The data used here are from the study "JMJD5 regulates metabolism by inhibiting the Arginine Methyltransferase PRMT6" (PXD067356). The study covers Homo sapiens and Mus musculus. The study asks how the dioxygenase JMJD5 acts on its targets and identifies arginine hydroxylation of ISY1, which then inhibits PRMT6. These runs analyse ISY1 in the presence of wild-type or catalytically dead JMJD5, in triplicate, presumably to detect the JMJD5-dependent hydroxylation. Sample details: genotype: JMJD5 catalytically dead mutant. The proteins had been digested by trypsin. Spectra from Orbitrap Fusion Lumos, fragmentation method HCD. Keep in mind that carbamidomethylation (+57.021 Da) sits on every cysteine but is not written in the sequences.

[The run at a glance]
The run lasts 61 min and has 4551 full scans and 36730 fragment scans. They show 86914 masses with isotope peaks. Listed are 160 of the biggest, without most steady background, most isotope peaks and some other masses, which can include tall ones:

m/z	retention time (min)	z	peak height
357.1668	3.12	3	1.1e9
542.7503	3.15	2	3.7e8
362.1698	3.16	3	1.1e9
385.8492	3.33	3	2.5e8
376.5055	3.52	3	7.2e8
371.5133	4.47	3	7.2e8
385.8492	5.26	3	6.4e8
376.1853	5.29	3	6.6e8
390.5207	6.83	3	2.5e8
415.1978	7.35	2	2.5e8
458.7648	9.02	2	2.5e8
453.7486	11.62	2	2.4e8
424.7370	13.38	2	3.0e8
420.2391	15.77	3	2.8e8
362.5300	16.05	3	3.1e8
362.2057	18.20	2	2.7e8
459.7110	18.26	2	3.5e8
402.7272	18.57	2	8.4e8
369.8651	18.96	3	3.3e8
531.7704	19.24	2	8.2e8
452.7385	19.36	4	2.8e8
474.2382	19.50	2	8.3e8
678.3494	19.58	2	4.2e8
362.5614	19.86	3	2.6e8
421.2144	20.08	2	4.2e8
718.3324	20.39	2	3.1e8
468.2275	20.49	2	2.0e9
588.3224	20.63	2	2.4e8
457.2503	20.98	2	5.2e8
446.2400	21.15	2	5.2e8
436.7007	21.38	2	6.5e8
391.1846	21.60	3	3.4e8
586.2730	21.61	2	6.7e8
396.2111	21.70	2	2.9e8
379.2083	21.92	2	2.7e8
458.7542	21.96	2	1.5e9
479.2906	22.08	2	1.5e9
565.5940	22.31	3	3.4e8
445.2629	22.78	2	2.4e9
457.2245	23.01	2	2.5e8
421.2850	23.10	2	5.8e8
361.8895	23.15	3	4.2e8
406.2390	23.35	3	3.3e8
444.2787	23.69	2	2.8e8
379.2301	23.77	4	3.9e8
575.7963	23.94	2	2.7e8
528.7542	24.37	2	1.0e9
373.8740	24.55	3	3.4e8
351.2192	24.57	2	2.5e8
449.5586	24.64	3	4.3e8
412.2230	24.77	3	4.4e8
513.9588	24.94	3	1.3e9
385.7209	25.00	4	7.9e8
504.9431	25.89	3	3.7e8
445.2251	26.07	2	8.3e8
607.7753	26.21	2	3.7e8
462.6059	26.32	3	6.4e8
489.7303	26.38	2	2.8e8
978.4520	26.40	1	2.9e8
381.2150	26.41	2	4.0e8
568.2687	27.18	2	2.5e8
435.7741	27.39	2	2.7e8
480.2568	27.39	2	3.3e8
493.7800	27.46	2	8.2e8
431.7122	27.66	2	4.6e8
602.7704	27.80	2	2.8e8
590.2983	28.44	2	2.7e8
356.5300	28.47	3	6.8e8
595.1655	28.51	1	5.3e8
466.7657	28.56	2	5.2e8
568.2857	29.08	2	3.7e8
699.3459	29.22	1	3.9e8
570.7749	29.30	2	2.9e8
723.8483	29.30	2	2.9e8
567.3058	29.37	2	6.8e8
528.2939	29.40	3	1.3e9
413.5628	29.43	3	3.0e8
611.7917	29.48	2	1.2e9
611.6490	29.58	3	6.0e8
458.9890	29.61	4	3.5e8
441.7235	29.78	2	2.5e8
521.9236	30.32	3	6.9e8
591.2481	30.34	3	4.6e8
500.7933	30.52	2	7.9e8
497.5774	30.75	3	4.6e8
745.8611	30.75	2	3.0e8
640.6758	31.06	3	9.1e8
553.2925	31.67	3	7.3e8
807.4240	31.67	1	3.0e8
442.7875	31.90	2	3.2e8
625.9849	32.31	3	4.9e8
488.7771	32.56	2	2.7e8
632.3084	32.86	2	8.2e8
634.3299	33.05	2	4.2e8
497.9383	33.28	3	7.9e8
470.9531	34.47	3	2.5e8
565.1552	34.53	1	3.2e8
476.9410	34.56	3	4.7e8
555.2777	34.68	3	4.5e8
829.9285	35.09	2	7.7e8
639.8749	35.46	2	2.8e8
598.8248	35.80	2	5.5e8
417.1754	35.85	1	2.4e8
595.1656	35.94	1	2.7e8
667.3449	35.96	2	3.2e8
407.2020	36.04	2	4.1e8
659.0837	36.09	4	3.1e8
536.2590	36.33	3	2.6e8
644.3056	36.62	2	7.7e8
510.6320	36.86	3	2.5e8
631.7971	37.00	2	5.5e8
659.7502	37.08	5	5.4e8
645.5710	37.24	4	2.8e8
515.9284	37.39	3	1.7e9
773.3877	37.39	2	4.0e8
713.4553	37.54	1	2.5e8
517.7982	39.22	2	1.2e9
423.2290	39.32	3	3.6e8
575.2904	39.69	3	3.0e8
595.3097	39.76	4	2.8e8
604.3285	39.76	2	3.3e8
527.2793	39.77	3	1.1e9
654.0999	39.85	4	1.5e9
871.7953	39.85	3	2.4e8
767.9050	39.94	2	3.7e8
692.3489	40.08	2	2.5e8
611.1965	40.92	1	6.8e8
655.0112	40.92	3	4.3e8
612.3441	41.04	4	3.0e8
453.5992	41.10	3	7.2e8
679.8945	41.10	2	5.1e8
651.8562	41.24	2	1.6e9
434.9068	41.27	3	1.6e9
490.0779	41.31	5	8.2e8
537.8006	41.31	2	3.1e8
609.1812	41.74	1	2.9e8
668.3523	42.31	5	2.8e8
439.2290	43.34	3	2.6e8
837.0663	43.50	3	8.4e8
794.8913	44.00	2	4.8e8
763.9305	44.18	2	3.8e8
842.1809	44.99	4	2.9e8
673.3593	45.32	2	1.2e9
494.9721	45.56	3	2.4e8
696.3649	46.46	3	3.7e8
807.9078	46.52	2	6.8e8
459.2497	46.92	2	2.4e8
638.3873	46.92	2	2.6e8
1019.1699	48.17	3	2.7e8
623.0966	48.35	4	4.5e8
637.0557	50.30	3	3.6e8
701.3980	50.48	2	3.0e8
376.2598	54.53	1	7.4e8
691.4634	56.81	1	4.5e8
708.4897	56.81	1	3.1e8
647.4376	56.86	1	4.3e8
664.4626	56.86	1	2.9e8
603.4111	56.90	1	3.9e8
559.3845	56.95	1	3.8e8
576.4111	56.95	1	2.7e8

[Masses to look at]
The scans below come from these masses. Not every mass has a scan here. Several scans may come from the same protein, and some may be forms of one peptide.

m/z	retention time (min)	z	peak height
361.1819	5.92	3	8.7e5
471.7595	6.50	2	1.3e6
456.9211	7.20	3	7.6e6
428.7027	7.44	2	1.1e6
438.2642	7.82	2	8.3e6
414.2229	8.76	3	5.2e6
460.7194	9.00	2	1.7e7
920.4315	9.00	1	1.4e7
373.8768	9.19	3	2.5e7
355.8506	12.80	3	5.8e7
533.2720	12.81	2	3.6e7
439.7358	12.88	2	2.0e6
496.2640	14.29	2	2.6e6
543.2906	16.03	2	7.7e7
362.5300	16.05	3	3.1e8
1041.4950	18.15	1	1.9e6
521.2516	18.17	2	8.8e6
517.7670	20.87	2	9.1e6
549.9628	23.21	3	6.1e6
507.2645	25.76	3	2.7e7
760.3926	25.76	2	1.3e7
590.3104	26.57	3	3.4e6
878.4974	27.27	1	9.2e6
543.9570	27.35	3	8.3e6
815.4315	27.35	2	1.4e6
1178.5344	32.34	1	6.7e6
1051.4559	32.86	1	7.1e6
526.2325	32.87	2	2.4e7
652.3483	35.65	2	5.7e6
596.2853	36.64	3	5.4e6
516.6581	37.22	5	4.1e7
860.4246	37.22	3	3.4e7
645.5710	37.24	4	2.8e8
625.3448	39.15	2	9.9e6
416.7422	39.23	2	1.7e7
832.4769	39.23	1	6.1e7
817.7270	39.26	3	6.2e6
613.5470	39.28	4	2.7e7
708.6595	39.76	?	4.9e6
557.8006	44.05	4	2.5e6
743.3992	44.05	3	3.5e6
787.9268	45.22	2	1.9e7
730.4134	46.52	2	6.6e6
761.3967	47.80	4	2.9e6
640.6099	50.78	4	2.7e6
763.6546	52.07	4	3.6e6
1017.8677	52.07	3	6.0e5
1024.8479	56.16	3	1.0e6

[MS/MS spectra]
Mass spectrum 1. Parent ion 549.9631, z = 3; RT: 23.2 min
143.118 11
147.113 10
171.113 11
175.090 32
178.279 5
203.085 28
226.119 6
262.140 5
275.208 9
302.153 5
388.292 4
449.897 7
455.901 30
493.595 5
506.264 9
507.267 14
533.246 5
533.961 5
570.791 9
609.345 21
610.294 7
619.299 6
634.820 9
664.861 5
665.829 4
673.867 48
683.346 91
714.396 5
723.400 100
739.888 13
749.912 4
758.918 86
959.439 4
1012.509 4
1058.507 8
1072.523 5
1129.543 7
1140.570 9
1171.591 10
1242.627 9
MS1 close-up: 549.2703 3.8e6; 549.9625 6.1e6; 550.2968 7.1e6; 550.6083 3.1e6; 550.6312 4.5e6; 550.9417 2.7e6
Fragment ions: int. AV-CO at 143.12, y1 at 147.11, int. AV at 171.11, a2 at 175.09, b2 at 203.09, y2 at 275.21, b3 at 302.15, y3 at 388.29, y10(2+) at 609.35, y11-H2O(2+) at 664.86, y11(2+) at 673.87, y12-H2O(2+) at 714.40, y12(2+) at 723.40, y13-H2O(2+) at 749.91, y13(2+) at 758.92
What it could be:
1. MAVESRVTQEEIKK | 99%
Protein: Histone deacetylase complex subunit SAP18 (SAP18, O00422)

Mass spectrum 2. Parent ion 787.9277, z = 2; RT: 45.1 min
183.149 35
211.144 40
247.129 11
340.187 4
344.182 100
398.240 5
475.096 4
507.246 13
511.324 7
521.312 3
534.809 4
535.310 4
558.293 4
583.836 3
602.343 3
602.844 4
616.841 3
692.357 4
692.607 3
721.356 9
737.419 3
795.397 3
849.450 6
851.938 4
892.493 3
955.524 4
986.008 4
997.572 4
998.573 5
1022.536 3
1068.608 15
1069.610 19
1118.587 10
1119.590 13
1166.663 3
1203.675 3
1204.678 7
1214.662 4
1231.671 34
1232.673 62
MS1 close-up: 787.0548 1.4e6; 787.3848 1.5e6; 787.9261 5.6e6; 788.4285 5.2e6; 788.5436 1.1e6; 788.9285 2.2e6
Fragment ions: a2 at 183.15, b2 at 211.14, y2 at 247.13, int. PEL at 340.19, y3 at 344.18, int. PTAK at 398.24, y4 at 507.25, b5 at 511.32, b10(2+) at 534.81, b10(2+) iso1 at 535.31, int. PELFA at 558.29, int. PELFAY at 721.36, b7 at 737.42, b9 at 997.57, b9 iso1 at 998.57, b10 at 1068.61, b10 iso1 at 1069.61, a11 at 1203.68, b11 at 1231.67
What it could be:
1. IPTAKPELFAYPLD | 99%
Protein: RNA-binding protein 25 (RBM25, P49756)

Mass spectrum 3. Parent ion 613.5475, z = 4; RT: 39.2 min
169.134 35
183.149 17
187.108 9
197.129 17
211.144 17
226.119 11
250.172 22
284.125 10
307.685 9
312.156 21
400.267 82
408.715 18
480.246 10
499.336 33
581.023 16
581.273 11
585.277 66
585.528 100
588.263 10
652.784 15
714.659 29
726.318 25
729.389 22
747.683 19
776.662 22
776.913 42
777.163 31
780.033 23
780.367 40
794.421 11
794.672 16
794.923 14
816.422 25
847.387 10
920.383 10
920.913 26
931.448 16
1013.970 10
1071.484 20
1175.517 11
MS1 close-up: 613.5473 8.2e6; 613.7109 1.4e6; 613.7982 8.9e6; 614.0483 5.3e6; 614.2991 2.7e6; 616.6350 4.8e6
Fragment ions: int. PV-CO at 169.13, a2 at 183.15, int. SV at 187.11, int. PV at 197.13, b2 at 211.14, y4(2+) at 250.17, y5(2+) at 307.69, int. PVD at 312.16, y3 at 400.27, y7(2+) at 408.72, y4 at 499.34, y20(4+) at 585.28, y20(4+) iso1 at 585.53, y10(2+) at 588.26, y11(2+) at 652.78, y18(3+) at 714.66, y12(2+) at 726.32, y6 at 729.39, y19(3+) at 747.68, y20(3+) at 780.03, y20(3+) iso1 at 780.37, y7 at 816.42, y14(2+) at 847.39, y15(2+) at 920.91, y8 at 931.45, y17(2+) at 1013.97, y18(2+) at 1071.48, y10 at 1175.52
What it could be:
1. LPVDSVFNKFEDEDSDDVPRK | 99%
Protein: RNA-binding protein 25 (RBM25, P49756)

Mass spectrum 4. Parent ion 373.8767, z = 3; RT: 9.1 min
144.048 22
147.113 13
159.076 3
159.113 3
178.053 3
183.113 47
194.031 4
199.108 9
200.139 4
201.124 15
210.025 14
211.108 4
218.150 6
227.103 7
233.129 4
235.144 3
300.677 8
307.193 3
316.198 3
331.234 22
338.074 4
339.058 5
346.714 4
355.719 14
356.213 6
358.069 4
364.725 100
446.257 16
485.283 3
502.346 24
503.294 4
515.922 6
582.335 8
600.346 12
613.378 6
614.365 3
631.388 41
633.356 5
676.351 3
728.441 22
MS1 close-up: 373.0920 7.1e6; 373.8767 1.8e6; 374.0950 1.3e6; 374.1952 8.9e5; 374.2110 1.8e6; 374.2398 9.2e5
Fragment ions: y1 at 147.11, int. PE-CO at 199.11, a2 at 201.12, b2-H2O at 211.11, int. PE at 227.10, y5-H2O(2+) at 307.19, y5(2+) at 316.20, y6-H2O(2+) at 355.72, y6-NH3(2+) at 356.21, y6(2+) at 364.73, y7(2+) at 446.26, int. EARK at 485.28, y4 at 502.35, int. PEARK at 582.34, y5-H2O at 613.38, y5-NH3 at 614.37, y5 at 631.39, y6 at 728.44
What it could be:
1. EVYPEARKK | 99%
Protein: Histone deacetylase complex subunit SAP18 (SAP18, O00422)

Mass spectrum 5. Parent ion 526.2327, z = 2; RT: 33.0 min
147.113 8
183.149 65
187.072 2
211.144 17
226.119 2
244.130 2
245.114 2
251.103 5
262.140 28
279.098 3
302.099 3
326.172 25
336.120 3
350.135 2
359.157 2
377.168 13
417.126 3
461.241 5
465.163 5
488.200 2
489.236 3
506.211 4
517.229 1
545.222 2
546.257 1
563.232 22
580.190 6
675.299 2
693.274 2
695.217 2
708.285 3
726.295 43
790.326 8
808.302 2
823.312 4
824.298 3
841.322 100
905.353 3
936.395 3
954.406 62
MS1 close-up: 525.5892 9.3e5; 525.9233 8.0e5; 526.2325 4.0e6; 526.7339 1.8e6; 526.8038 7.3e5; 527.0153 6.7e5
Fragment ions: y1 at 147.11, a2 at 183.15, int. GE at 187.07, b2 at 211.14, y2-H2O at 244.13, y2-NH3 at 245.11, int. DY-CO at 251.10, y2 at 262.14, int. DY at 279.10, int. GED at 302.10, b3 at 326.17, int. DYG at 336.12, int. YGE at 350.14, y3-H2O at 359.16, y3 at 377.17, int. GEDD at 417.13, a4 at 461.24, int. DYGE at 465.16, y4-H2O at 488.20, b4 at 489.24, y4 at 506.21, precursor-H2O(2+) at 517.23, y5-H2O at 545.22, b5 at 546.26, y5 at 563.23, b6 at 675.30, y6-H2O at 708.29, y6 at 726.30, b7 at 790.33, y7-H2O at 823.31, y7-NH3 at 824.30, y7 at 841.32, b8 at 905.35, y8-H2O at 936.40, y8 at 954.41
What it could be:
1. PLDYGEDDK | 99%
Protein: RNA-binding protein 25 (RBM25, P49756)

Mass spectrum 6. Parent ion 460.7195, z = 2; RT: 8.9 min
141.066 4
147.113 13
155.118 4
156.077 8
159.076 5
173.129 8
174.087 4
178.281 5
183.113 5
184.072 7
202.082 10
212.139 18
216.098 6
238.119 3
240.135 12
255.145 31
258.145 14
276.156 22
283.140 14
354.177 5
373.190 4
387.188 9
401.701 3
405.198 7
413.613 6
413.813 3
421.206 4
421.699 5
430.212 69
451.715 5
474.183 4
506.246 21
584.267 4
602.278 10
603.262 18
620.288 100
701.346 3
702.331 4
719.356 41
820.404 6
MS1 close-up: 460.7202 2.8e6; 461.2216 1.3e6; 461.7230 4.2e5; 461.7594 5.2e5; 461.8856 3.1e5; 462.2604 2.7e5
Fragment ions: y1 at 147.11, a2 at 174.09, b2-H2O at 184.07, b2 at 202.08, int. NT at 216.10, y2-H2O at 258.15, y2 at 276.16, b3-H2O at 283.14, y3-H2O at 387.19, y7-H2O(2+) at 401.70, y3 at 405.20, precursor-H2O(2+) at 451.72, int. NTEE at 474.18, y4 at 506.25, y5-H2O at 602.28, y5-NH3 at 603.26, y5 at 620.29, y6-H2O at 701.35, y6-NH3 at 702.33, y6 at 719.36, y7 at 820.40
What it could be:
1. [Carbamyl]-GTVNTEEK | 85%
Protein: RNA-binding protein 25 (RBM25, P49756)

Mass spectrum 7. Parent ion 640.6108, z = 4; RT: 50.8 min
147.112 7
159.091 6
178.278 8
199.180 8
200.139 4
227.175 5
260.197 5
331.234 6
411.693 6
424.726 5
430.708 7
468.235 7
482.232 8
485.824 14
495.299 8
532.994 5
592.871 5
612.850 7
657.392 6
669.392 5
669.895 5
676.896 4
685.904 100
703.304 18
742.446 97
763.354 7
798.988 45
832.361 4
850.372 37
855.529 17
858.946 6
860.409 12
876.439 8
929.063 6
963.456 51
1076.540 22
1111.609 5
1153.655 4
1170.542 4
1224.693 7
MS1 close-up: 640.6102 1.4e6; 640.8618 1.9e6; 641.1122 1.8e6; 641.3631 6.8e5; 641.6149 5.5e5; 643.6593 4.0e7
Fragment ions: y1 at 147.11, imm. W at 159.09, int. LI-CO at 199.18, int. LI at 227.18, y2 at 260.20, y3 at 331.23, b8(2+) at 482.23, y8(2+) at 485.82, y13(3+) at 495.30, y14(3+) at 532.99, y10(2+) at 592.87, y11(2+) at 657.39, y12-H2O(2+) at 676.90, y12(2+) at 685.90, b6 at 703.30, y13(2+) at 742.45, y14(2+) at 798.99, b7-H2O at 832.36, b7 at 850.37, y15(2+) at 855.53, y16(2+) at 929.06, b8 at 963.46, b9 at 1076.54
What it could be:
1. SKDEGWFLILGEVDKRELIALK | 99%
Protein: Activating signal cointegrator 1 complex subunit 3 (ASCC3, Q8N3C0)

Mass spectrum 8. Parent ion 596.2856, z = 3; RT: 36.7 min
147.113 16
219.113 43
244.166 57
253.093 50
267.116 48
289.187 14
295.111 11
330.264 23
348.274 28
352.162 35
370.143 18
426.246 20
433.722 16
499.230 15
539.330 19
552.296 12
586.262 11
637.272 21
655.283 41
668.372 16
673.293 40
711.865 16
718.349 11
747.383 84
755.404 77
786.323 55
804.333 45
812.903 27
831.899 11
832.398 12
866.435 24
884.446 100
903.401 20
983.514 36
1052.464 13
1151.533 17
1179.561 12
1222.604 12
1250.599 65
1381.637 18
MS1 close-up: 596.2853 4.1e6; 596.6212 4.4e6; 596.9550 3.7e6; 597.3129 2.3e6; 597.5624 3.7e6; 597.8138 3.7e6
Fragment ions: y1 at 147.11, b2 at 253.09, y3 at 289.19, b3 at 352.16, y4 at 426.25, y8-H2O(2+) at 433.72, b4 at 499.23, y5 at 539.33, b5 at 586.26, b6-H2O at 655.28, y6 at 668.37, b6 at 673.29, y13(2+) at 718.35, y7 at 755.40, b7-H2O at 786.32, b7 at 804.33, y8-H2O at 866.44, y8 at 884.45, b8 at 903.40, y9 at 983.51
What it could be:
1. DHVFSSMVESELHAAK | 99%
Protein: Activating signal cointegrator 1 complex subunit 3 (ASCC3, Q8N3C0)

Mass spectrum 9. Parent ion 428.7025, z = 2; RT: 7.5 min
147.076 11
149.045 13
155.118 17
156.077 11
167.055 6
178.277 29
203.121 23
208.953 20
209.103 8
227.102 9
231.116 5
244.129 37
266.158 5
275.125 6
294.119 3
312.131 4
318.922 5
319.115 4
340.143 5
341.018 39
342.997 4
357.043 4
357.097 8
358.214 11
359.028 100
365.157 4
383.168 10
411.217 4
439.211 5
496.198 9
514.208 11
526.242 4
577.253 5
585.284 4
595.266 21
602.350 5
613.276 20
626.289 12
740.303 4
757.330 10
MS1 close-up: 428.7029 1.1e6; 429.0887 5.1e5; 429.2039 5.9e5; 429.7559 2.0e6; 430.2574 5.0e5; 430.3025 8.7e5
Fragment ions: y1 at 147.08, a2 at 203.12, y2-NH3 at 227.10, b2 at 231.12, y2 at 244.13, int. HSS-H2O at 294.12, int. HSS at 312.13, int. MAH at 340.14, int. AHSS at 383.17, a4 at 411.22, b4 at 439.21, b5 at 526.24, a6 at 585.28, b6-H2O at 595.27, b6 at 613.28, y6 at 626.29, y7-NH3 at 740.30, y7 at 757.33
What it could be:
1. VMAHSSPQ | 99%
Protein: RNA-binding protein 25 (RBM25, P49756)

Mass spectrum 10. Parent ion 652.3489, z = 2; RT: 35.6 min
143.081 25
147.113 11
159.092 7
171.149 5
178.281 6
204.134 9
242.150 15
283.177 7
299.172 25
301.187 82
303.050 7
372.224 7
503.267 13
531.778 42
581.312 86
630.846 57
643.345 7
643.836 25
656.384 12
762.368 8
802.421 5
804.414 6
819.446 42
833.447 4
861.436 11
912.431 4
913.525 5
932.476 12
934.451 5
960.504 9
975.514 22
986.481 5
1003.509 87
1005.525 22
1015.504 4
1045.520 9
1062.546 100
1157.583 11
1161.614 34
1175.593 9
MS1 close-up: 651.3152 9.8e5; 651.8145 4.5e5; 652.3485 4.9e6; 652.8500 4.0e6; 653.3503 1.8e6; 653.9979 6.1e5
Fragment ions: none
What it could be: no peptide assigned

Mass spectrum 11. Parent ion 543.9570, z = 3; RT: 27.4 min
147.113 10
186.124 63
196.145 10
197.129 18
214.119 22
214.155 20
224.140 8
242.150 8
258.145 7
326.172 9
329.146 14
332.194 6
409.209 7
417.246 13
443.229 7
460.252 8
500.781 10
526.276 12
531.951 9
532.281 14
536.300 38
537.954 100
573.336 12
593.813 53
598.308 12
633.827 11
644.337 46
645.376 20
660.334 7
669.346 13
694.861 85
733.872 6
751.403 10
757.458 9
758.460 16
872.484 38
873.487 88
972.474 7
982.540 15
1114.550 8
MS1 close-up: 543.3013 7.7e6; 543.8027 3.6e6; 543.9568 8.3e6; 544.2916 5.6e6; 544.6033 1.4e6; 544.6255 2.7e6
Fragment ions: y1 at 147.11, a2 at 214.16, b2-H2O at 224.14, b2 at 242.15, y2-NH3 at 258.15, b3-NH3 at 326.17, y4 at 417.25, y10(2+) at 500.78, y11(2+) at 536.30, precursor-H2O(3+) at 537.95, y12(2+) at 593.81, b12-H2O(2+) at 598.31, b13-H2O(2+) at 633.83, y13(2+) at 644.34, y7 at 660.33, b14-H2O(2+) at 669.35, y14(2+) at 694.86, b15-NH3(2+) at 733.87, y15(2+) at 751.40, y10-H2O at 982.54
What it could be:
1. QLTTDAARIGADAAQK | 99%
Protein: Mediator of RNA polymerase II transcription subunit 8 (MED8, Q96G25)
Probably mixed in: NVDLAIQQGK/2 at m/z 543.30, with b2 at 214.12, b3 at 329.15, y3 at 332.19, y4 at 460.25, y5 at 573.34, y7 at 757.46, y8 at 872.48

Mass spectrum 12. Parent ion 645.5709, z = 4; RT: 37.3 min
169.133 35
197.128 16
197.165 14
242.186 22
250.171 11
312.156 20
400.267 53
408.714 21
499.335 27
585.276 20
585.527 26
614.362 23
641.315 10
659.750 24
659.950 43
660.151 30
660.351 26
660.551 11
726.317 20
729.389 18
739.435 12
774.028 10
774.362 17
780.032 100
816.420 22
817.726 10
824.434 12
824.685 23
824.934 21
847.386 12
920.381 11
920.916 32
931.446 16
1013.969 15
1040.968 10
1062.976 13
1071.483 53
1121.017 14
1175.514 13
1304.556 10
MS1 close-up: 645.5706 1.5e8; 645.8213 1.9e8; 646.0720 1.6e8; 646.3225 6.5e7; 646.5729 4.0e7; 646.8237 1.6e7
Compared with scan 3, this peptide measures about 128.09 Da heavier. The peaks in common include scan 3's y10, y12(2+), y14(2+), y15(2+), y17(2+), y18(2+), y20(3+) and y20(4+).
Fragment ions: int. PV-CO at 169.13, int. PV at 197.13, b2 at 242.19, y4(2+) at 250.17, int. PVD at 312.16, y3 at 400.27, y7(2+) at 408.71, y4 at 499.34, y20(4+) at 585.28, y20(4+) iso1 at 585.53, y5 at 614.36, precursor-NH3(4+) at 641.32, y12(2+) at 726.32, y6 at 729.39, b7 at 739.44, y20(3+) at 780.03, y7 at 816.42, y21(3+) at 817.73, y14(2+) at 847.39, y15(2+) at 920.92, y8 at 931.45, y17(2+) at 1013.97, b18(2+) at 1040.97, y18-NH3(2+) at 1062.98, y18(2+) at 1071.48, y19(2+) at 1121.02, y10 at 1175.51, y11 at 1304.56
What it could be:
1. KLPVDSVFNKFEDEDSDDVPRK | 99%
Protein: RNA-binding protein 25 (RBM25, P49756)

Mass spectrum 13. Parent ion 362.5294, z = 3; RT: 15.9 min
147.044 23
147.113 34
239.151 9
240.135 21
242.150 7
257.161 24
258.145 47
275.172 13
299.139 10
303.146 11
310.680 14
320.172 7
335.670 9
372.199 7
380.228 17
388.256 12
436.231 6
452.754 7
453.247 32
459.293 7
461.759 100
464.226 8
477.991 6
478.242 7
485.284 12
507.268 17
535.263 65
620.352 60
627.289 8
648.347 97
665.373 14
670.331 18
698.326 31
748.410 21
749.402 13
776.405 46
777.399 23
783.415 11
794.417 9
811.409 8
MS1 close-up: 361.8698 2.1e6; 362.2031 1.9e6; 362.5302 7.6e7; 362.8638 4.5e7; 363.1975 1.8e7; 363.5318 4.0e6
Fragment ions: y1 at 147.11, y2-H2O at 257.16, y2-NH3 at 258.15, y2 at 275.17, a2 at 299.14, int. RGSA at 372.20, y7(2+) at 380.23, y3 at 388.26, y8-H2O(2+) at 452.75, y8-NH3(2+) at 453.25, y4 at 459.29, y8(2+) at 461.76, int. YRGS at 464.23, b5 at 627.29, a6 at 670.33, b6 at 698.33, a7 at 783.42, b7 at 811.41
What it could be:
1. YYRGSALQK | 99%
Protein: RNA-binding protein 25 (RBM25, P49756)

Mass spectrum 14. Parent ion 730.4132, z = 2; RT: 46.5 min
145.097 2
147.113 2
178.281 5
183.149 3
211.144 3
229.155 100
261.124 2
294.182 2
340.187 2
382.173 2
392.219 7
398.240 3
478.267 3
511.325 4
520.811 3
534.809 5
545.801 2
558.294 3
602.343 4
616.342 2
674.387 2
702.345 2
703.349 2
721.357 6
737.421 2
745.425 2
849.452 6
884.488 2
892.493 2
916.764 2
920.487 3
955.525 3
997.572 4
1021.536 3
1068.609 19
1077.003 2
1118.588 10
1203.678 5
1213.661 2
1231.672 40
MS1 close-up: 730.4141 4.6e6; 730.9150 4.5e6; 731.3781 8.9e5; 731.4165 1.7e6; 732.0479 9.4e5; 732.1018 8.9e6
Compared with scan 2, this peptide measures about 115.03 Da lighter. Shared peaks include scan 2's b2, b5, b7, b9, b10, b10(2+) and b11. Moved by the same mass: scan 2's y3 to 229.16 (y2 here), y4 to 392.22 (y3 here).
Fragment ions: a2 at 183.15, b2 at 211.14, y2 at 229.16, int. YP at 261.12, b3-H2O at 294.18, int. PEL at 340.19, int. FAY at 382.17, y3 at 392.22, int. PTAK at 398.24, b5 at 511.33, b10(2+) at 534.81, int. PELFA at 558.29, b11(2+) at 616.34, int. PELFAY at 721.36, b7 at 737.42, b9 at 997.57, b10 at 1068.61, a11 at 1203.68, b11-H2O at 1213.66, b11 at 1231.67
What it could be:
1. IPTAKPELFAYPL | 98%
Protein: RNA-binding protein 25 (RBM25, P49756)

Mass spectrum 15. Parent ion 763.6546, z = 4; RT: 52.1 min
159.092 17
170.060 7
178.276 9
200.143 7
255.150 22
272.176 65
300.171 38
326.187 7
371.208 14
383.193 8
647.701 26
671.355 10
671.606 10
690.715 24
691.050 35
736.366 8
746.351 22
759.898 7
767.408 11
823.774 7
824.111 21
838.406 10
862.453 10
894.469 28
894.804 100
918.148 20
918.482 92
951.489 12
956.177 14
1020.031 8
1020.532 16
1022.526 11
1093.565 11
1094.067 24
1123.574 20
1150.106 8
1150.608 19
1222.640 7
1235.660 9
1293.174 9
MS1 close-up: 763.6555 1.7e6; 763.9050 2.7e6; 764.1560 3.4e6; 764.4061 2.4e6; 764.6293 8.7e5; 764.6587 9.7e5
Fragment ions: imm. W at 159.09, a2 at 272.18, b2 at 300.17, b3 at 371.21, int. PDGL at 383.19, y21(3+) at 823.77, y6 at 838.41, y23(3+) at 894.47, y24(3+) at 918.15, y7 at 951.49, y17(2+) at 1020.03, y17(2+) iso1 at 1020.53, y8 at 1022.53, y18(2+) at 1093.57, y18(2+) iso1 at 1094.07, y9 at 1123.57, y19(2+) at 1150.11, y19(2+) iso1 at 1150.61, y10 at 1222.64
What it could be:
1. WLAPDGLIFPDRATLYVTAIEDRQYK | 90%
Protein: Protein arginine N-methyltransferase 1 (PRMT1, Q99873)

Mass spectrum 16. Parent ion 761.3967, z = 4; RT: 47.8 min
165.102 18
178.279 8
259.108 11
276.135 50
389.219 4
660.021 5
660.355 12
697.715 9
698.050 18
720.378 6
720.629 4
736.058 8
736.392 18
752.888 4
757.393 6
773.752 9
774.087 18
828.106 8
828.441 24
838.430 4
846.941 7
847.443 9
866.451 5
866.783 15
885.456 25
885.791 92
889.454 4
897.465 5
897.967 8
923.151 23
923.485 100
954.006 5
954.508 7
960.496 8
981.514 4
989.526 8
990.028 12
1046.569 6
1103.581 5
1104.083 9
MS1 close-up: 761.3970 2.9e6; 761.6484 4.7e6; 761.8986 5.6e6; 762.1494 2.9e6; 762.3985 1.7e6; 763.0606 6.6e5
Fragment ions: b2-NH3 at 259.11, b2 at 276.14, b3 at 389.22, y18(3+) at 660.02, y18(3+) iso1 at 660.36, y19(3+) at 697.72, y19(3+) iso1 at 698.05, y20(3+) at 736.06, y20(3+) iso1 at 736.39, y21(3+) at 773.75, y21(3+) iso1 at 774.09, y22(3+) at 828.11, y15-NH3(2+) at 838.43, y15(2+) at 846.94, y15(2+) iso1 at 847.44, y23(3+) at 866.45, y23(3+) iso1 at 866.78, y24(3+) at 885.46, y16(2+) at 897.47, y16(2+) iso1 at 897.97, y25(3+) at 923.15, y17(2+) at 954.01, b26(3+) at 954.51, y18(2+) at 989.53, y18(2+) iso1 at 990.03, y20(2+) at 1103.58, y20(2+) iso1 at 1104.08
What it could be:
1. FQIGDYLDIAITPPNRAPPPSGRMRPY | 90%
Protein: Histone deacetylase complex subunit SAP18 (SAP18, O00422)

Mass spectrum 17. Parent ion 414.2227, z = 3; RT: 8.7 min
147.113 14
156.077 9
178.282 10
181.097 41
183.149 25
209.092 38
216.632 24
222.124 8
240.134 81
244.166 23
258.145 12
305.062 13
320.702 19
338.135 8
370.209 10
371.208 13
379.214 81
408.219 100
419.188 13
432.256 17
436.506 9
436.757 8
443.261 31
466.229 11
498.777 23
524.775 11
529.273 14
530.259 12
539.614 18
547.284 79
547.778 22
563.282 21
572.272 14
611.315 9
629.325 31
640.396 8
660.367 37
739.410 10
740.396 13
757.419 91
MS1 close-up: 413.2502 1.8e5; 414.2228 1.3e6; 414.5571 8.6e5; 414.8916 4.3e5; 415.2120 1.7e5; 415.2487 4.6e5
Fragment ions: y1 at 147.11, b2-H2O at 209.09, y3(2+) at 216.63, y2-H2O at 258.15, b3-H2O at 338.14, y6-H2O(2+) at 370.21, y9(3+) at 371.21, y6(2+) at 379.21, precursor-H2O(3+) at 408.22, y3 at 432.26, y7(2+) at 443.26, b4-H2O at 466.23, y8-H2O(2+) at 498.78, y4-H2O at 529.27, y4-NH3 at 530.26, y4 at 547.28, b9(2+) at 547.78, b5-H2O at 563.28, int. PIDRE at 611.32, y5 at 660.37, y6-H2O at 739.41, y6-NH3 at 740.40, y6 at 757.42
What it could be:
1. EPEKPIDREK | 99%
Protein: Histone deacetylase complex subunit SAP18 (SAP18, O00422)

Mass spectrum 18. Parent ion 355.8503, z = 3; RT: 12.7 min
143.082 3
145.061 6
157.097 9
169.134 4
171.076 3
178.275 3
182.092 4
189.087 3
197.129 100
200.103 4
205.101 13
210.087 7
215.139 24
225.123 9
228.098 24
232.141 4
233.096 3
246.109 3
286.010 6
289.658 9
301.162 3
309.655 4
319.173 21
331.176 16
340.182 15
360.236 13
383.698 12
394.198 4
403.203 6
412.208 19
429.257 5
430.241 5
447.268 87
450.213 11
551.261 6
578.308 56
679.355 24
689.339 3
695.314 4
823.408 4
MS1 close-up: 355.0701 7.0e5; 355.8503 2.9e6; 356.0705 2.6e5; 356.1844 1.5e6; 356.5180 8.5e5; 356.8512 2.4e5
Fragment ions: int. GS at 145.06, int. ST-H2O at 171.08, int. ST at 189.09, int. TM-CO at 205.10, a2 at 215.14, b2-H2O at 225.12, int. GST-H2O at 228.10, int. TM at 233.10, int. GST at 246.11, y5(2+) at 289.66, int. SGR at 301.16, y6-H2O(2+) at 331.18, y6(2+) at 340.18, y3 at 360.24, y7(2+) at 383.70, y8-H2O(2+) at 403.20, y8(2+) at 412.21, y4-H2O at 429.26, y4-NH3 at 430.24, y4 at 447.27, y5 at 578.31, y6 at 679.36, y8 at 823.41
What it could be:
1. EIGSTMSGRK | 99%
Protein: Histone deacetylase complex subunit SAP18 (SAP18, O00422)

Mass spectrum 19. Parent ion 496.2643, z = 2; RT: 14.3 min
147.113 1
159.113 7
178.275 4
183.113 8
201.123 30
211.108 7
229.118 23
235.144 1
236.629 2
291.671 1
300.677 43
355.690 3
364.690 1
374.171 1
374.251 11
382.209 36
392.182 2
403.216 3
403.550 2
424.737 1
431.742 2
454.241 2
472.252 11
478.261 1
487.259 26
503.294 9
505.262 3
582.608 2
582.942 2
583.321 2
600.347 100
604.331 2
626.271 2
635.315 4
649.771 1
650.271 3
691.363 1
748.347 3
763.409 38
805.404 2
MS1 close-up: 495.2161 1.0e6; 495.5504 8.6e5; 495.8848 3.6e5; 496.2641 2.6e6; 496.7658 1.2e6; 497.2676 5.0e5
Against scan 4, this peptide measures about 128.09 Da lighter. Recurring here: that scan's y1. Moved by the same mass, divided by the ion's charge: scan 4's y4 to 374.25 (y3 here), y5 to 503.29 (y4 here), y6 to 600.35 (y5 here), y6(2+) to 300.68 (y5(2+) here), y7(2+) to 382.21 (y6(2+) here).
Fragment ions: y1 at 147.11, a2 at 201.12, b2-H2O at 211.11, b2 at 229.12, y5-H2O(2+) at 291.67, y5(2+) at 300.68, b3-H2O at 374.17, y3 at 374.25, y6(2+) at 382.21, b3 at 392.18, y7(2+) at 431.74, int. PEAR at 454.24, precursor-H2O(2+) at 487.26, y4 at 503.29, y5-NH3 at 583.32, y5 at 600.35, y6 at 763.41
What it could be:
1. EVYPEARK | 99%
Protein: Histone deacetylase complex subunit SAP18 (SAP18, O00422)
Probably mixed in: GENSVSVDGK/2 at m/z 496.24, with y5 at 505.26, y6 at 604.33, y7 at 691.36, y8 at 805.40

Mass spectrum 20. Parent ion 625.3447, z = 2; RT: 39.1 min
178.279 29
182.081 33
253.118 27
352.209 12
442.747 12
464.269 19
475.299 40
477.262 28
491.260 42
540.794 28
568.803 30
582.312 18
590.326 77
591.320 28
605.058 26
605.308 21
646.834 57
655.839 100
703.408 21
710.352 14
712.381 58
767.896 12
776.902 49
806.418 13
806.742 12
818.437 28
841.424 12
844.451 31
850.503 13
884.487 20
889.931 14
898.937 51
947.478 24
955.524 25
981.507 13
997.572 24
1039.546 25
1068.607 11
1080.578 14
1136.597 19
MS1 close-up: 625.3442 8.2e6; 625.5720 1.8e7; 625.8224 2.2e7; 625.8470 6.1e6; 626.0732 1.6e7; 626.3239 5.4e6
Against scan 14, this peptide measures about 210.14 Da lighter. Recurring here: that scan's b9 and b10. Moved by the same mass: scan 14's y3 to 182.08 (y1 here).
Fragment ions: y1 at 182.08, y2 at 253.12, y10(2+) at 568.80, b8 at 850.50, b9 at 997.57, y9 at 1039.55, b10 at 1068.61, y10 at 1136.60
What it could be:
1. IPTAKPELFAY | 99%
Protein: RNA-binding protein 25 (RBM25, P49756)

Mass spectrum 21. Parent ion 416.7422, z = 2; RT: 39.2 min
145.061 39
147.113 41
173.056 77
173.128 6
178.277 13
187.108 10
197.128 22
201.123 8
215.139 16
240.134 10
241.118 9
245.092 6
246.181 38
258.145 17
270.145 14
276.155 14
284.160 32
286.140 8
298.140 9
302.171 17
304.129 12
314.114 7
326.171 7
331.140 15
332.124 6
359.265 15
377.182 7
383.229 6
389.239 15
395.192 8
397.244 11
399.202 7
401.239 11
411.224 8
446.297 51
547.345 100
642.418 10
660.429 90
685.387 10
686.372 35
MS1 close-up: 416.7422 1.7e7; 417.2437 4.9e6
Fragment ions: a1 at 145.06, y1 at 147.11, b1 at 173.06, int. SL-CO at 173.13, int. SL at 201.12, y4-NH3(2+) at 215.14, y2 at 246.18, a2 at 258.15, int. LTS-H2O at 284.16, b2 at 286.14, int. LTS at 302.17, y3 at 359.27, int. TSLV at 401.24, y4 at 446.30, y5 at 547.35, y6-H2O at 642.42, y6 at 660.43, b6 at 686.37
What it could be:
1. [Carbamyl]-ELTSLVK | 90%
Protein: Histone deacetylase complex subunit SAP18 (SAP18, O00422)

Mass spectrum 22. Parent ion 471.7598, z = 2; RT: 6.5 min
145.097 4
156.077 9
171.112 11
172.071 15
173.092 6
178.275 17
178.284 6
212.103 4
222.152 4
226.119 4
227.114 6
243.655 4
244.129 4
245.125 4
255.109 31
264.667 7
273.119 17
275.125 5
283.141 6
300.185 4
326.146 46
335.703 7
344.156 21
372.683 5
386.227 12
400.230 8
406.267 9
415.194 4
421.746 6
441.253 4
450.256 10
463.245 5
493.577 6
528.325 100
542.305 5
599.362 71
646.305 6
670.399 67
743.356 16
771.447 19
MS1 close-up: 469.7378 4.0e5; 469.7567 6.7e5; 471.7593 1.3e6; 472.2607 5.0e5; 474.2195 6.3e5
Fragment ions: int. AT-CO at 145.10, b2 at 172.07, int. AT at 173.09, int. PQ at 226.12, int. ATA at 244.13, a3 at 245.13, b3-H2O at 255.11, y4(2+) at 264.67, b3 at 273.12, y5(2+) at 300.19, b4-H2O at 326.15, y6(2+) at 335.70, b4 at 344.16, y7(2+) at 386.23, b5 at 415.19, y8(2+) at 421.75, precursor-NH3(2+) at 463.25, y4 at 528.33, y5 at 599.36, y6 at 670.40, y7 at 771.45
What it could be:
1. [Carbamyl]-GATAAPQRK | 90%
Protein: WW domain-binding protein 11 (WBP11, Q9Y2W2)

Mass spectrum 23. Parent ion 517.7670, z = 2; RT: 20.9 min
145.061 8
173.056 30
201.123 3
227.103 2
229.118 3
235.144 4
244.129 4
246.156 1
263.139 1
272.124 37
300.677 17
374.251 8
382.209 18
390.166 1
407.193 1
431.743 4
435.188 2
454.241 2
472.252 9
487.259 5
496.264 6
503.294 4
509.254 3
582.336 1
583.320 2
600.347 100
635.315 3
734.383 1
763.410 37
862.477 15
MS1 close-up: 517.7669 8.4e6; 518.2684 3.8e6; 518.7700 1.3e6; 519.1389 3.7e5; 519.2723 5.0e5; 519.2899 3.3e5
Against scan 19, this peptide measures about 43.01 Da heavier. Recurring here: scan 19's y3, y4, y5, y5(2+), y6, y6(2+) and y7(2+). Shifted by that mass: scan 19's b2 to 272.12, b3 to 435.19.
Fragment ions: a1 at 145.06, b1 at 173.06, int. PE at 227.10, int. VY-CO at 235.14, a2 at 244.13, int. VY at 263.14, b2 at 272.12, y5(2+) at 300.68, y3 at 374.25, y6(2+) at 382.21, int. YPE at 390.17, a3 at 407.19, y7(2+) at 431.74, b3 at 435.19, int. PEAR at 454.24, y4 at 503.29, precursor-NH3(2+) at 509.25, y5-H2O at 582.34, y5-NH3 at 583.32, y5 at 600.35, y6 at 763.41, y7 at 862.48
What it could be:
1. [Carbamyl]-EVYPEARK | 90%
Protein: Histone deacetylase complex subunit SAP18 (SAP18, O00422)

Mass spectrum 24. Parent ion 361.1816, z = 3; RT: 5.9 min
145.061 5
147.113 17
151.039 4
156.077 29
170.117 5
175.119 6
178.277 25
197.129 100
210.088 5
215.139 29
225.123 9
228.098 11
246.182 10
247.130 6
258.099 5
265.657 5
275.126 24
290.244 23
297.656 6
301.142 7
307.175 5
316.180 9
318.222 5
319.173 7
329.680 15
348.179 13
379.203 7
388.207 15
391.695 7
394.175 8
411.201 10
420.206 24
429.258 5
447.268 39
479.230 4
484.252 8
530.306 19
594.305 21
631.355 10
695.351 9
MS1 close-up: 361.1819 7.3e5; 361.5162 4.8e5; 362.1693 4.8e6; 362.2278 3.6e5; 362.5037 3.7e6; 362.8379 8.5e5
Relative to scan 18, the neutral mass is about 15.99 Da heavier. Recurring here: scan 18's y4. Moved by the same mass, divided by the ion's charge: that scan's y5 to 594.31, y5(2+) to 297.66, y6 to 695.35, y6(2+) to 348.18, y7(2+) to 391.70.
Fragment ions: y1 at 147.11, a2 at 215.14, b2-H2O at 225.12, y5-CH4SO(2+) at 265.66, y5(2+) at 297.66, y6-CH4SO(2+) at 316.18, y6(2+) at 348.18, y8-CH4SO(2+) at 388.21, y7(2+) at 391.70, y8-H2O(2+) at 411.20, y8(2+) at 420.21, y4-H2O at 429.26, y4 at 447.27, y5-CH4SO at 530.31, y5 at 594.31, y6-CH4SO at 631.36, y6 at 695.35
What it could be:
1. EIGSTM[Oxidation]SGRK | 99%
Protein: Histone deacetylase complex subunit SAP18 (SAP18, O00422)

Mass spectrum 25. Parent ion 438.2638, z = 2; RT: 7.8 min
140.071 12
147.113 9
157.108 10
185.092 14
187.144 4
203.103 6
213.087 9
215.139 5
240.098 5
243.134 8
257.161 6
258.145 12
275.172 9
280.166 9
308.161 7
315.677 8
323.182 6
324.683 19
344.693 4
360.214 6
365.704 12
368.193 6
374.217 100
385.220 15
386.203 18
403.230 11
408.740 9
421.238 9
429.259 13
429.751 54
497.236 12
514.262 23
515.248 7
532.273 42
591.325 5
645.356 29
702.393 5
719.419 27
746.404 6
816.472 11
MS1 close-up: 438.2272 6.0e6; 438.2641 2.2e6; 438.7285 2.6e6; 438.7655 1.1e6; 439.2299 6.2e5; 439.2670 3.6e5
Fragment ions: y1 at 147.11, b5(2+) at 315.68, y6(2+) at 360.21, precursor-H2O(2+) at 429.26, precursor-NH3(2+) at 429.75, y6-NH3 at 702.39, y6 at 719.42
What it could be:
1. RPGYRVK | 95%
Protein: Histone deacetylase complex subunit SAP18 (SAP18, O00422)

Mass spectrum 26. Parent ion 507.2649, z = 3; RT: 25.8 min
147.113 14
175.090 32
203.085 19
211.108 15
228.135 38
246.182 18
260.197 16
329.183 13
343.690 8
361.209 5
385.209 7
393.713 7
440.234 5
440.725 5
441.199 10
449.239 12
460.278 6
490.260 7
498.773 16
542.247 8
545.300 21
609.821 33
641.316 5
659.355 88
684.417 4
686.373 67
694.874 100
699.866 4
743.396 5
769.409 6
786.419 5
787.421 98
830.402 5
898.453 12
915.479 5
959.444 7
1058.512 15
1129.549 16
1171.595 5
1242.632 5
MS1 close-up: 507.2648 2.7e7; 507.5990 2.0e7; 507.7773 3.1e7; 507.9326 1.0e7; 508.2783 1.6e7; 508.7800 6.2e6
Relative to scan 1, this peptide measures about 128.09 Da lighter. Recurring here: that scan's b2 and y1. Shifted by that mass, divided by the ion's charge: that scan's y3 to 260.20 (y2 here), y10(2+) to 545.30 (y9(2+) here), y11(2+) to 609.82 (y10(2+) here), y12(2+) to 659.36 (y11(2+) here), y13(2+) to 694.87 (y12(2+) here).
Fragment ions: y1 at 147.11, a2 at 175.09, b2 at 203.09, y2 at 260.20, y9(2+) at 545.30, y10(2+) at 609.82, y11(2+) at 659.36, y12(2+) at 694.87
What it could be:
1. MAVESRVTQEEIK | 99%
Protein: Histone deacetylase complex subunit SAP18 (SAP18, O00422)
Probably mixed in: VQTPEVDVK/2 at m/z 507.78, with b2 at 228.14, y2 at 246.18, b3 at 329.18, y3 at 361.21, y4 at 460.28, y6 at 686.37, y7 at 787.42, y8 at 915.48

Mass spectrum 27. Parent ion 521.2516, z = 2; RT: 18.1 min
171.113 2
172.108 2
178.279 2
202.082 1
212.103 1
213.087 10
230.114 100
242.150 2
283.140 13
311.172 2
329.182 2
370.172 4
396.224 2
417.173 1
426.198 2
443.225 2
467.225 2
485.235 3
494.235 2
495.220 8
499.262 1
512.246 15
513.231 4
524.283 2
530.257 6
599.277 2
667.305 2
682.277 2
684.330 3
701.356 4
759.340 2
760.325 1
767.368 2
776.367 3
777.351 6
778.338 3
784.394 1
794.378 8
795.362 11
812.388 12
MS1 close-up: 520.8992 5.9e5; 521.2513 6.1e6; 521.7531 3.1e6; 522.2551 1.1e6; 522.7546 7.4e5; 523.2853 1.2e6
Fragment ions: b2 at 171.11, int. SN at 202.08, y2-H2O at 212.10, y2-NH3 at 213.09, y2 at 230.11, b3 at 242.15, int. PGQ at 283.14, b4-H2O at 311.17, b4 at 329.18, int. SPGQ at 370.17, b5-NH3 at 426.20, b5 at 443.23, y5-NH3 at 495.22, y5 at 512.25, b6-NH3 at 513.23, b6 at 530.26, y6 at 599.28, b8-NH3 at 667.31, b8 at 684.33, a9 at 784.39, b9-H2O at 794.38, b9-NH3 at 795.36, b9 at 812.39
What it could be:
1. LGASNSPGQPN | 99%
Protein: RNA-binding protein 25 (RBM25, P49756)

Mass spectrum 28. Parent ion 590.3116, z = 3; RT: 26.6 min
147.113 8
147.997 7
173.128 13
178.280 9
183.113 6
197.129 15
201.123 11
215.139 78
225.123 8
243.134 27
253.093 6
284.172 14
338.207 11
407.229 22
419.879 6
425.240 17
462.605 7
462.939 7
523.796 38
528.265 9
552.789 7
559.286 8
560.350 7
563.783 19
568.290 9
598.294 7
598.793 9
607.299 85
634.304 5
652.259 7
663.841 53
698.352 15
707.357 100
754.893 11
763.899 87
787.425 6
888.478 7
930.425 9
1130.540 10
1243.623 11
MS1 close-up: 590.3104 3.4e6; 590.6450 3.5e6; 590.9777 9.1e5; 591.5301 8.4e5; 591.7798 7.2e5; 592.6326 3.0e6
Fragment ions: y1 at 147.11, int. LS-CO at 173.13, int. LS-H2O at 183.11, int. LS at 201.12, a2 at 215.14, b2-H2O at 225.12, b2 at 243.13, y2 at 284.17, b3-H2O at 338.21, b4-H2O at 425.24, y9(2+) at 528.27, y10(2+) at 563.78, y11-H2O(2+) at 598.29, y11-H2O(2+) iso1 at 598.79, y11(2+) at 607.30, y12(2+) at 663.84, y13-H2O(2+) at 698.35, y13(2+) at 707.36, y14-H2O(2+) at 754.89, y14(2+) at 763.90
What it could be:
1. EILSLSASREQEAAHK | 99%
Protein: Ras GTPase-activating-like protein IQGAP3 (IQGAP3, Q86VI3)

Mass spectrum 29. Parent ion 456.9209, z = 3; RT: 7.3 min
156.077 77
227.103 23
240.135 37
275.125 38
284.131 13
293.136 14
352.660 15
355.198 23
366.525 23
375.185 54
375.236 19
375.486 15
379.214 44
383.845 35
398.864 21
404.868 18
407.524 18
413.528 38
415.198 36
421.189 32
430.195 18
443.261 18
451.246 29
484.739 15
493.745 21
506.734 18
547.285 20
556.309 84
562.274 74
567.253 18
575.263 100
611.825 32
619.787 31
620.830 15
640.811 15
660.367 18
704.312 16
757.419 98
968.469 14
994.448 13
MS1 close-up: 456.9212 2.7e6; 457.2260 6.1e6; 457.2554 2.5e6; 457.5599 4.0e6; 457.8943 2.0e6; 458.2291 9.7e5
Compared with scan 17, the neutral mass is about 128.09 Da heavier. The peaks in common include scan 17's y4, y5, y6, y6(2+) and y7(2+). Moved by the same mass, divided by the ion's charge: that scan's b9(2+) to 611.83 (b10(2+) here).
Fragment ions: b2-H2O at 240.14, b3 at 355.20, y6(2+) at 379.21, y7(2+) at 443.26, precursor-NH3(3+) at 451.25, y4 at 547.29, y9(2+) at 556.31, b10(2+) at 611.83, y10(2+) at 620.83, y5 at 660.37, y6 at 757.42
What it could be:
1. KEPEKPIDREK | 99%
Protein: Histone deacetylase complex subunit SAP18 (SAP18, O00422)

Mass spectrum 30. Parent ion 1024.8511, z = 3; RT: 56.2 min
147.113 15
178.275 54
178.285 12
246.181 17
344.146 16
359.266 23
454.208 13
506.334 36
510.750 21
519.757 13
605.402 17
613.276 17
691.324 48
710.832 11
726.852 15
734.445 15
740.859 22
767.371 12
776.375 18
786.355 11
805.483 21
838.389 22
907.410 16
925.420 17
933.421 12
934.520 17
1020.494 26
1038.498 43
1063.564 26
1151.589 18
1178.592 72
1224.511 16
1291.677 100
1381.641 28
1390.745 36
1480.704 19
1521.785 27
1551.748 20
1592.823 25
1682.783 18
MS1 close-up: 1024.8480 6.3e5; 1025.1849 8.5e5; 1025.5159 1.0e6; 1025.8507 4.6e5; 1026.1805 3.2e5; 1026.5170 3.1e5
Fragment ions: y1 at 147.11, y2 at 246.18, int. LDD at 344.15, y3 at 359.27, b9-H2O(2+) at 454.21, y4 at 506.33, b10-H2O(2+) at 510.75, b10(2+) at 519.76, y5 at 605.40, b6 at 613.28, b13(2+) at 691.32, y6 at 734.45, b14(2+) at 740.86, b15-H2O(2+) at 767.37, b15(2+) at 776.38, y7 at 805.48, b8 at 838.39, b9-H2O at 907.41, b9 at 925.42, y8 at 934.52, b10-H2O at 1020.49, b10 at 1038.50, y9 at 1063.56, b11 at 1151.59, y10 at 1178.59, y11 at 1291.68, b13 at 1381.64, y12 at 1390.75, b14 at 1480.70, y13 at 1521.79, b15 at 1551.75, y14 at 1592.82, b16 at 1682.78
What it could be:
1. VMAHSSPQSILDDVAMVLDEEAEVFIVK | 99%
Protein: RNA-binding protein 25 (RBM25, P49756)

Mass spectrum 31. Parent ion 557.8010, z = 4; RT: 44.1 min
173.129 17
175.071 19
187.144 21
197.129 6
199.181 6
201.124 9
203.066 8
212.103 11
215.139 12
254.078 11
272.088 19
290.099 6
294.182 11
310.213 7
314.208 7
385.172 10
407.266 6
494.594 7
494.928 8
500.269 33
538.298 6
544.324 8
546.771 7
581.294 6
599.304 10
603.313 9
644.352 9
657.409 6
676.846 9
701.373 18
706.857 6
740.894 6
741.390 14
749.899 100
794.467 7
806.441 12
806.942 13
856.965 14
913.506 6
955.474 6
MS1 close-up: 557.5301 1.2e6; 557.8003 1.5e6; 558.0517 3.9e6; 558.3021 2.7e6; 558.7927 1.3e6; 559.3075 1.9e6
Fragment ions: int. SL-CO at 173.13, a2 at 175.07, int. LT-CO at 187.14, int. LT-H2O at 197.13, int. SL at 201.12, b2 at 203.07, int. PN at 212.10, int. LT at 215.14, b3-H2O at 272.09, b3 at 290.10, y2 at 294.18, int. SLL at 314.21, b4-H2O at 385.17, y3 at 407.27, y12(3+) at 500.27, y4 at 544.32, b6-H2O at 599.30, y10(2+) at 644.35, y5 at 657.41, y11(2+) at 701.37, y12-H2O(2+) at 740.89, y12-NH3(2+) at 741.39, y12(2+) at 749.90, y6 at 794.47, y13(2+) at 806.44, y13(2+) iso1 at 806.94, y14(2+) at 856.97, y15(2+) at 913.51
What it could be:
1. DSSLLTLPNIENHHLHLFK | 99%
Protein: Activating signal cointegrator 1 complex subunit 3 (ASCC3, Q8N3C0)

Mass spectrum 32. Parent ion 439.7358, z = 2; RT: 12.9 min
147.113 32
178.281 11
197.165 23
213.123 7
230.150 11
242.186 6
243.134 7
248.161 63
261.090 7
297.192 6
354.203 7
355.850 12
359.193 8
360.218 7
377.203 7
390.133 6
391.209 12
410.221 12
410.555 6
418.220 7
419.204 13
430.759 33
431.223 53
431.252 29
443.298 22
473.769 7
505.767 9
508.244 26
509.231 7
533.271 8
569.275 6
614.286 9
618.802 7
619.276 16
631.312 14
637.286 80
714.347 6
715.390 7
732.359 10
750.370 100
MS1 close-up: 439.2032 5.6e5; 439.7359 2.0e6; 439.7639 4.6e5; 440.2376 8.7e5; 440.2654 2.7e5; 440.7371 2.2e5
Fragment ions: y1 at 147.11, y2-H2O at 230.15, b2 at 242.19, int. IE at 243.13, y2 at 248.16, int. EM at 261.09, b3-NH3 at 354.20, y3-H2O at 359.19, y3 at 377.20, int. EME at 390.13, precursor-NH3(2+) at 431.22, y4 at 508.24, b5-NH3 at 614.29, y5-H2O at 619.28, b5 at 631.31, y5 at 637.29, b6-H2O at 714.35, b6 at 732.36, y6 at 750.37
What it could be:
1. KIEMETK | 99%
Protein: Isoform 2 of Activating signal cointegrator 1 complex subunit 1 (ASCC1, Q8N9N2-2) (or a close relative)

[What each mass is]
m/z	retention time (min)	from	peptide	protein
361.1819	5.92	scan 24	EIGSTM[Oxidation]SGRK	SAP18
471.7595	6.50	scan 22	[Carbamyl]-GATAAPQRK	WBP11
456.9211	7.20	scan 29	KEPEKPIDREK	SAP18
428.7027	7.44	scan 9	VMAHSSPQ	RBM25
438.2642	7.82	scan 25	RPGYRVK	SAP18
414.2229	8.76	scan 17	EPEKPIDREK	SAP18
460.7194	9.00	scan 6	[Carbamyl]-GTVNTEEK	RBM25
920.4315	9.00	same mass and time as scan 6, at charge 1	[Carbamyl]-GTVNTEEK	RBM25
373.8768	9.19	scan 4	EVYPEARKK	SAP18
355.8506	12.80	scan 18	EIGSTMSGRK	SAP18
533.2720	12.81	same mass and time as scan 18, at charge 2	EIGSTMSGRK	SAP18
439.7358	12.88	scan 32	KIEMETK	ASCC1 (or a close relative)
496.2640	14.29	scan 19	EVYPEARK	SAP18
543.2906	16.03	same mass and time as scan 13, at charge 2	YYRGSALQK	RBM25
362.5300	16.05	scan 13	YYRGSALQK	RBM25
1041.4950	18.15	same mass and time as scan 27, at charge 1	LGASNSPGQPN	RBM25
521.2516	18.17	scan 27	LGASNSPGQPN	RBM25
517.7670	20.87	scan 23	[Carbamyl]-EVYPEARK	SAP18
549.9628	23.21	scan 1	MAVESRVTQEEIKK	SAP18
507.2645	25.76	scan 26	MAVESRVTQEEIK	SAP18
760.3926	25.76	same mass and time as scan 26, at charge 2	MAVESRVTQEEIK	SAP18
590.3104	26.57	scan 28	EILSLSASREQEAAHK	IQGAP3
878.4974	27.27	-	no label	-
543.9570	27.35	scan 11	QLTTDAARIGADAAQK	MED8
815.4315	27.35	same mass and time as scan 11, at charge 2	QLTTDAARIGADAAQK	MED8
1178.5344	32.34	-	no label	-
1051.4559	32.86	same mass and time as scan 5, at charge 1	PLDYGEDDK	RBM25
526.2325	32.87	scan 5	PLDYGEDDK	RBM25
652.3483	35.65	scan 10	no label	-
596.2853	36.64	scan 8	DHVFSSMVESELHAAK	ASCC3
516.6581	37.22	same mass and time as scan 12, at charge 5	KLPVDSVFNKFEDEDSDDVPRK	RBM25
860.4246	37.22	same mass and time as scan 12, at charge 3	KLPVDSVFNKFEDEDSDDVPRK	RBM25
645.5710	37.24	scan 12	KLPVDSVFNKFEDEDSDDVPRK	RBM25
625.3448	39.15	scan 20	IPTAKPELFAY	RBM25
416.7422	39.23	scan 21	[Carbamyl]-ELTSLVK	SAP18
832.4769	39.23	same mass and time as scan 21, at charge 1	[Carbamyl]-ELTSLVK	SAP18
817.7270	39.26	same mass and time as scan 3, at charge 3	LPVDSVFNKFEDEDSDDVPRK	RBM25
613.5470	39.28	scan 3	LPVDSVFNKFEDEDSDDVPRK	RBM25
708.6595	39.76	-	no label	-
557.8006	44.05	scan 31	DSSLLTLPNIENHHLHLFK	ASCC3
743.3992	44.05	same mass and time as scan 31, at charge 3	DSSLLTLPNIENHHLHLFK	ASCC3
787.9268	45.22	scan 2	IPTAKPELFAYPLD	RBM25
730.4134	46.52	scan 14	IPTAKPELFAYPL	RBM25
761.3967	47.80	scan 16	FQIGDYLDIAITPPNRAPPPSGRMRPY	SAP18
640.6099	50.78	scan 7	SKDEGWFLILGEVDKRELIALK	ASCC3
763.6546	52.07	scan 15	WLAPDGLIFPDRATLYVTAIEDRQYK	PRMT1
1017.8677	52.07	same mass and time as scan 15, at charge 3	WLAPDGLIFPDRATLYVTAIEDRQYK	PRMT1
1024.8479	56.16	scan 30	VMAHSSPQSILDDVAMVLDEEAEVFIVK	RBM25

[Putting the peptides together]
- Scans 1, 4, 16, 17, 18, 19, 21, 23, 24, 25, 26 and 29: 10 peptides of Histone deacetylase complex subunit SAP18 (SAP18, O00422). These scans cover residues 1-24, 68-83, 98-114 and 127-153 of its 153 residues.
- Scans 2, 3, 5, 6, 9, 12, 13, 14, 20, 27 and 30: 11 peptides of RNA-binding protein 25 (RBM25, P49756). These scans cover residues 512-520, 672-682, 688-709, 714-722, 727-734, 745-758 and 798-825 of its 843 residues.
- Scans 7, 8 and 31: 3 peptides of Activating signal cointegrator 1 complex subunit 3 (ASCC3, Q8N3C0). These scans cover residues 1958-1976, 2007-2022 and 2110-2131 of its 2202 residues.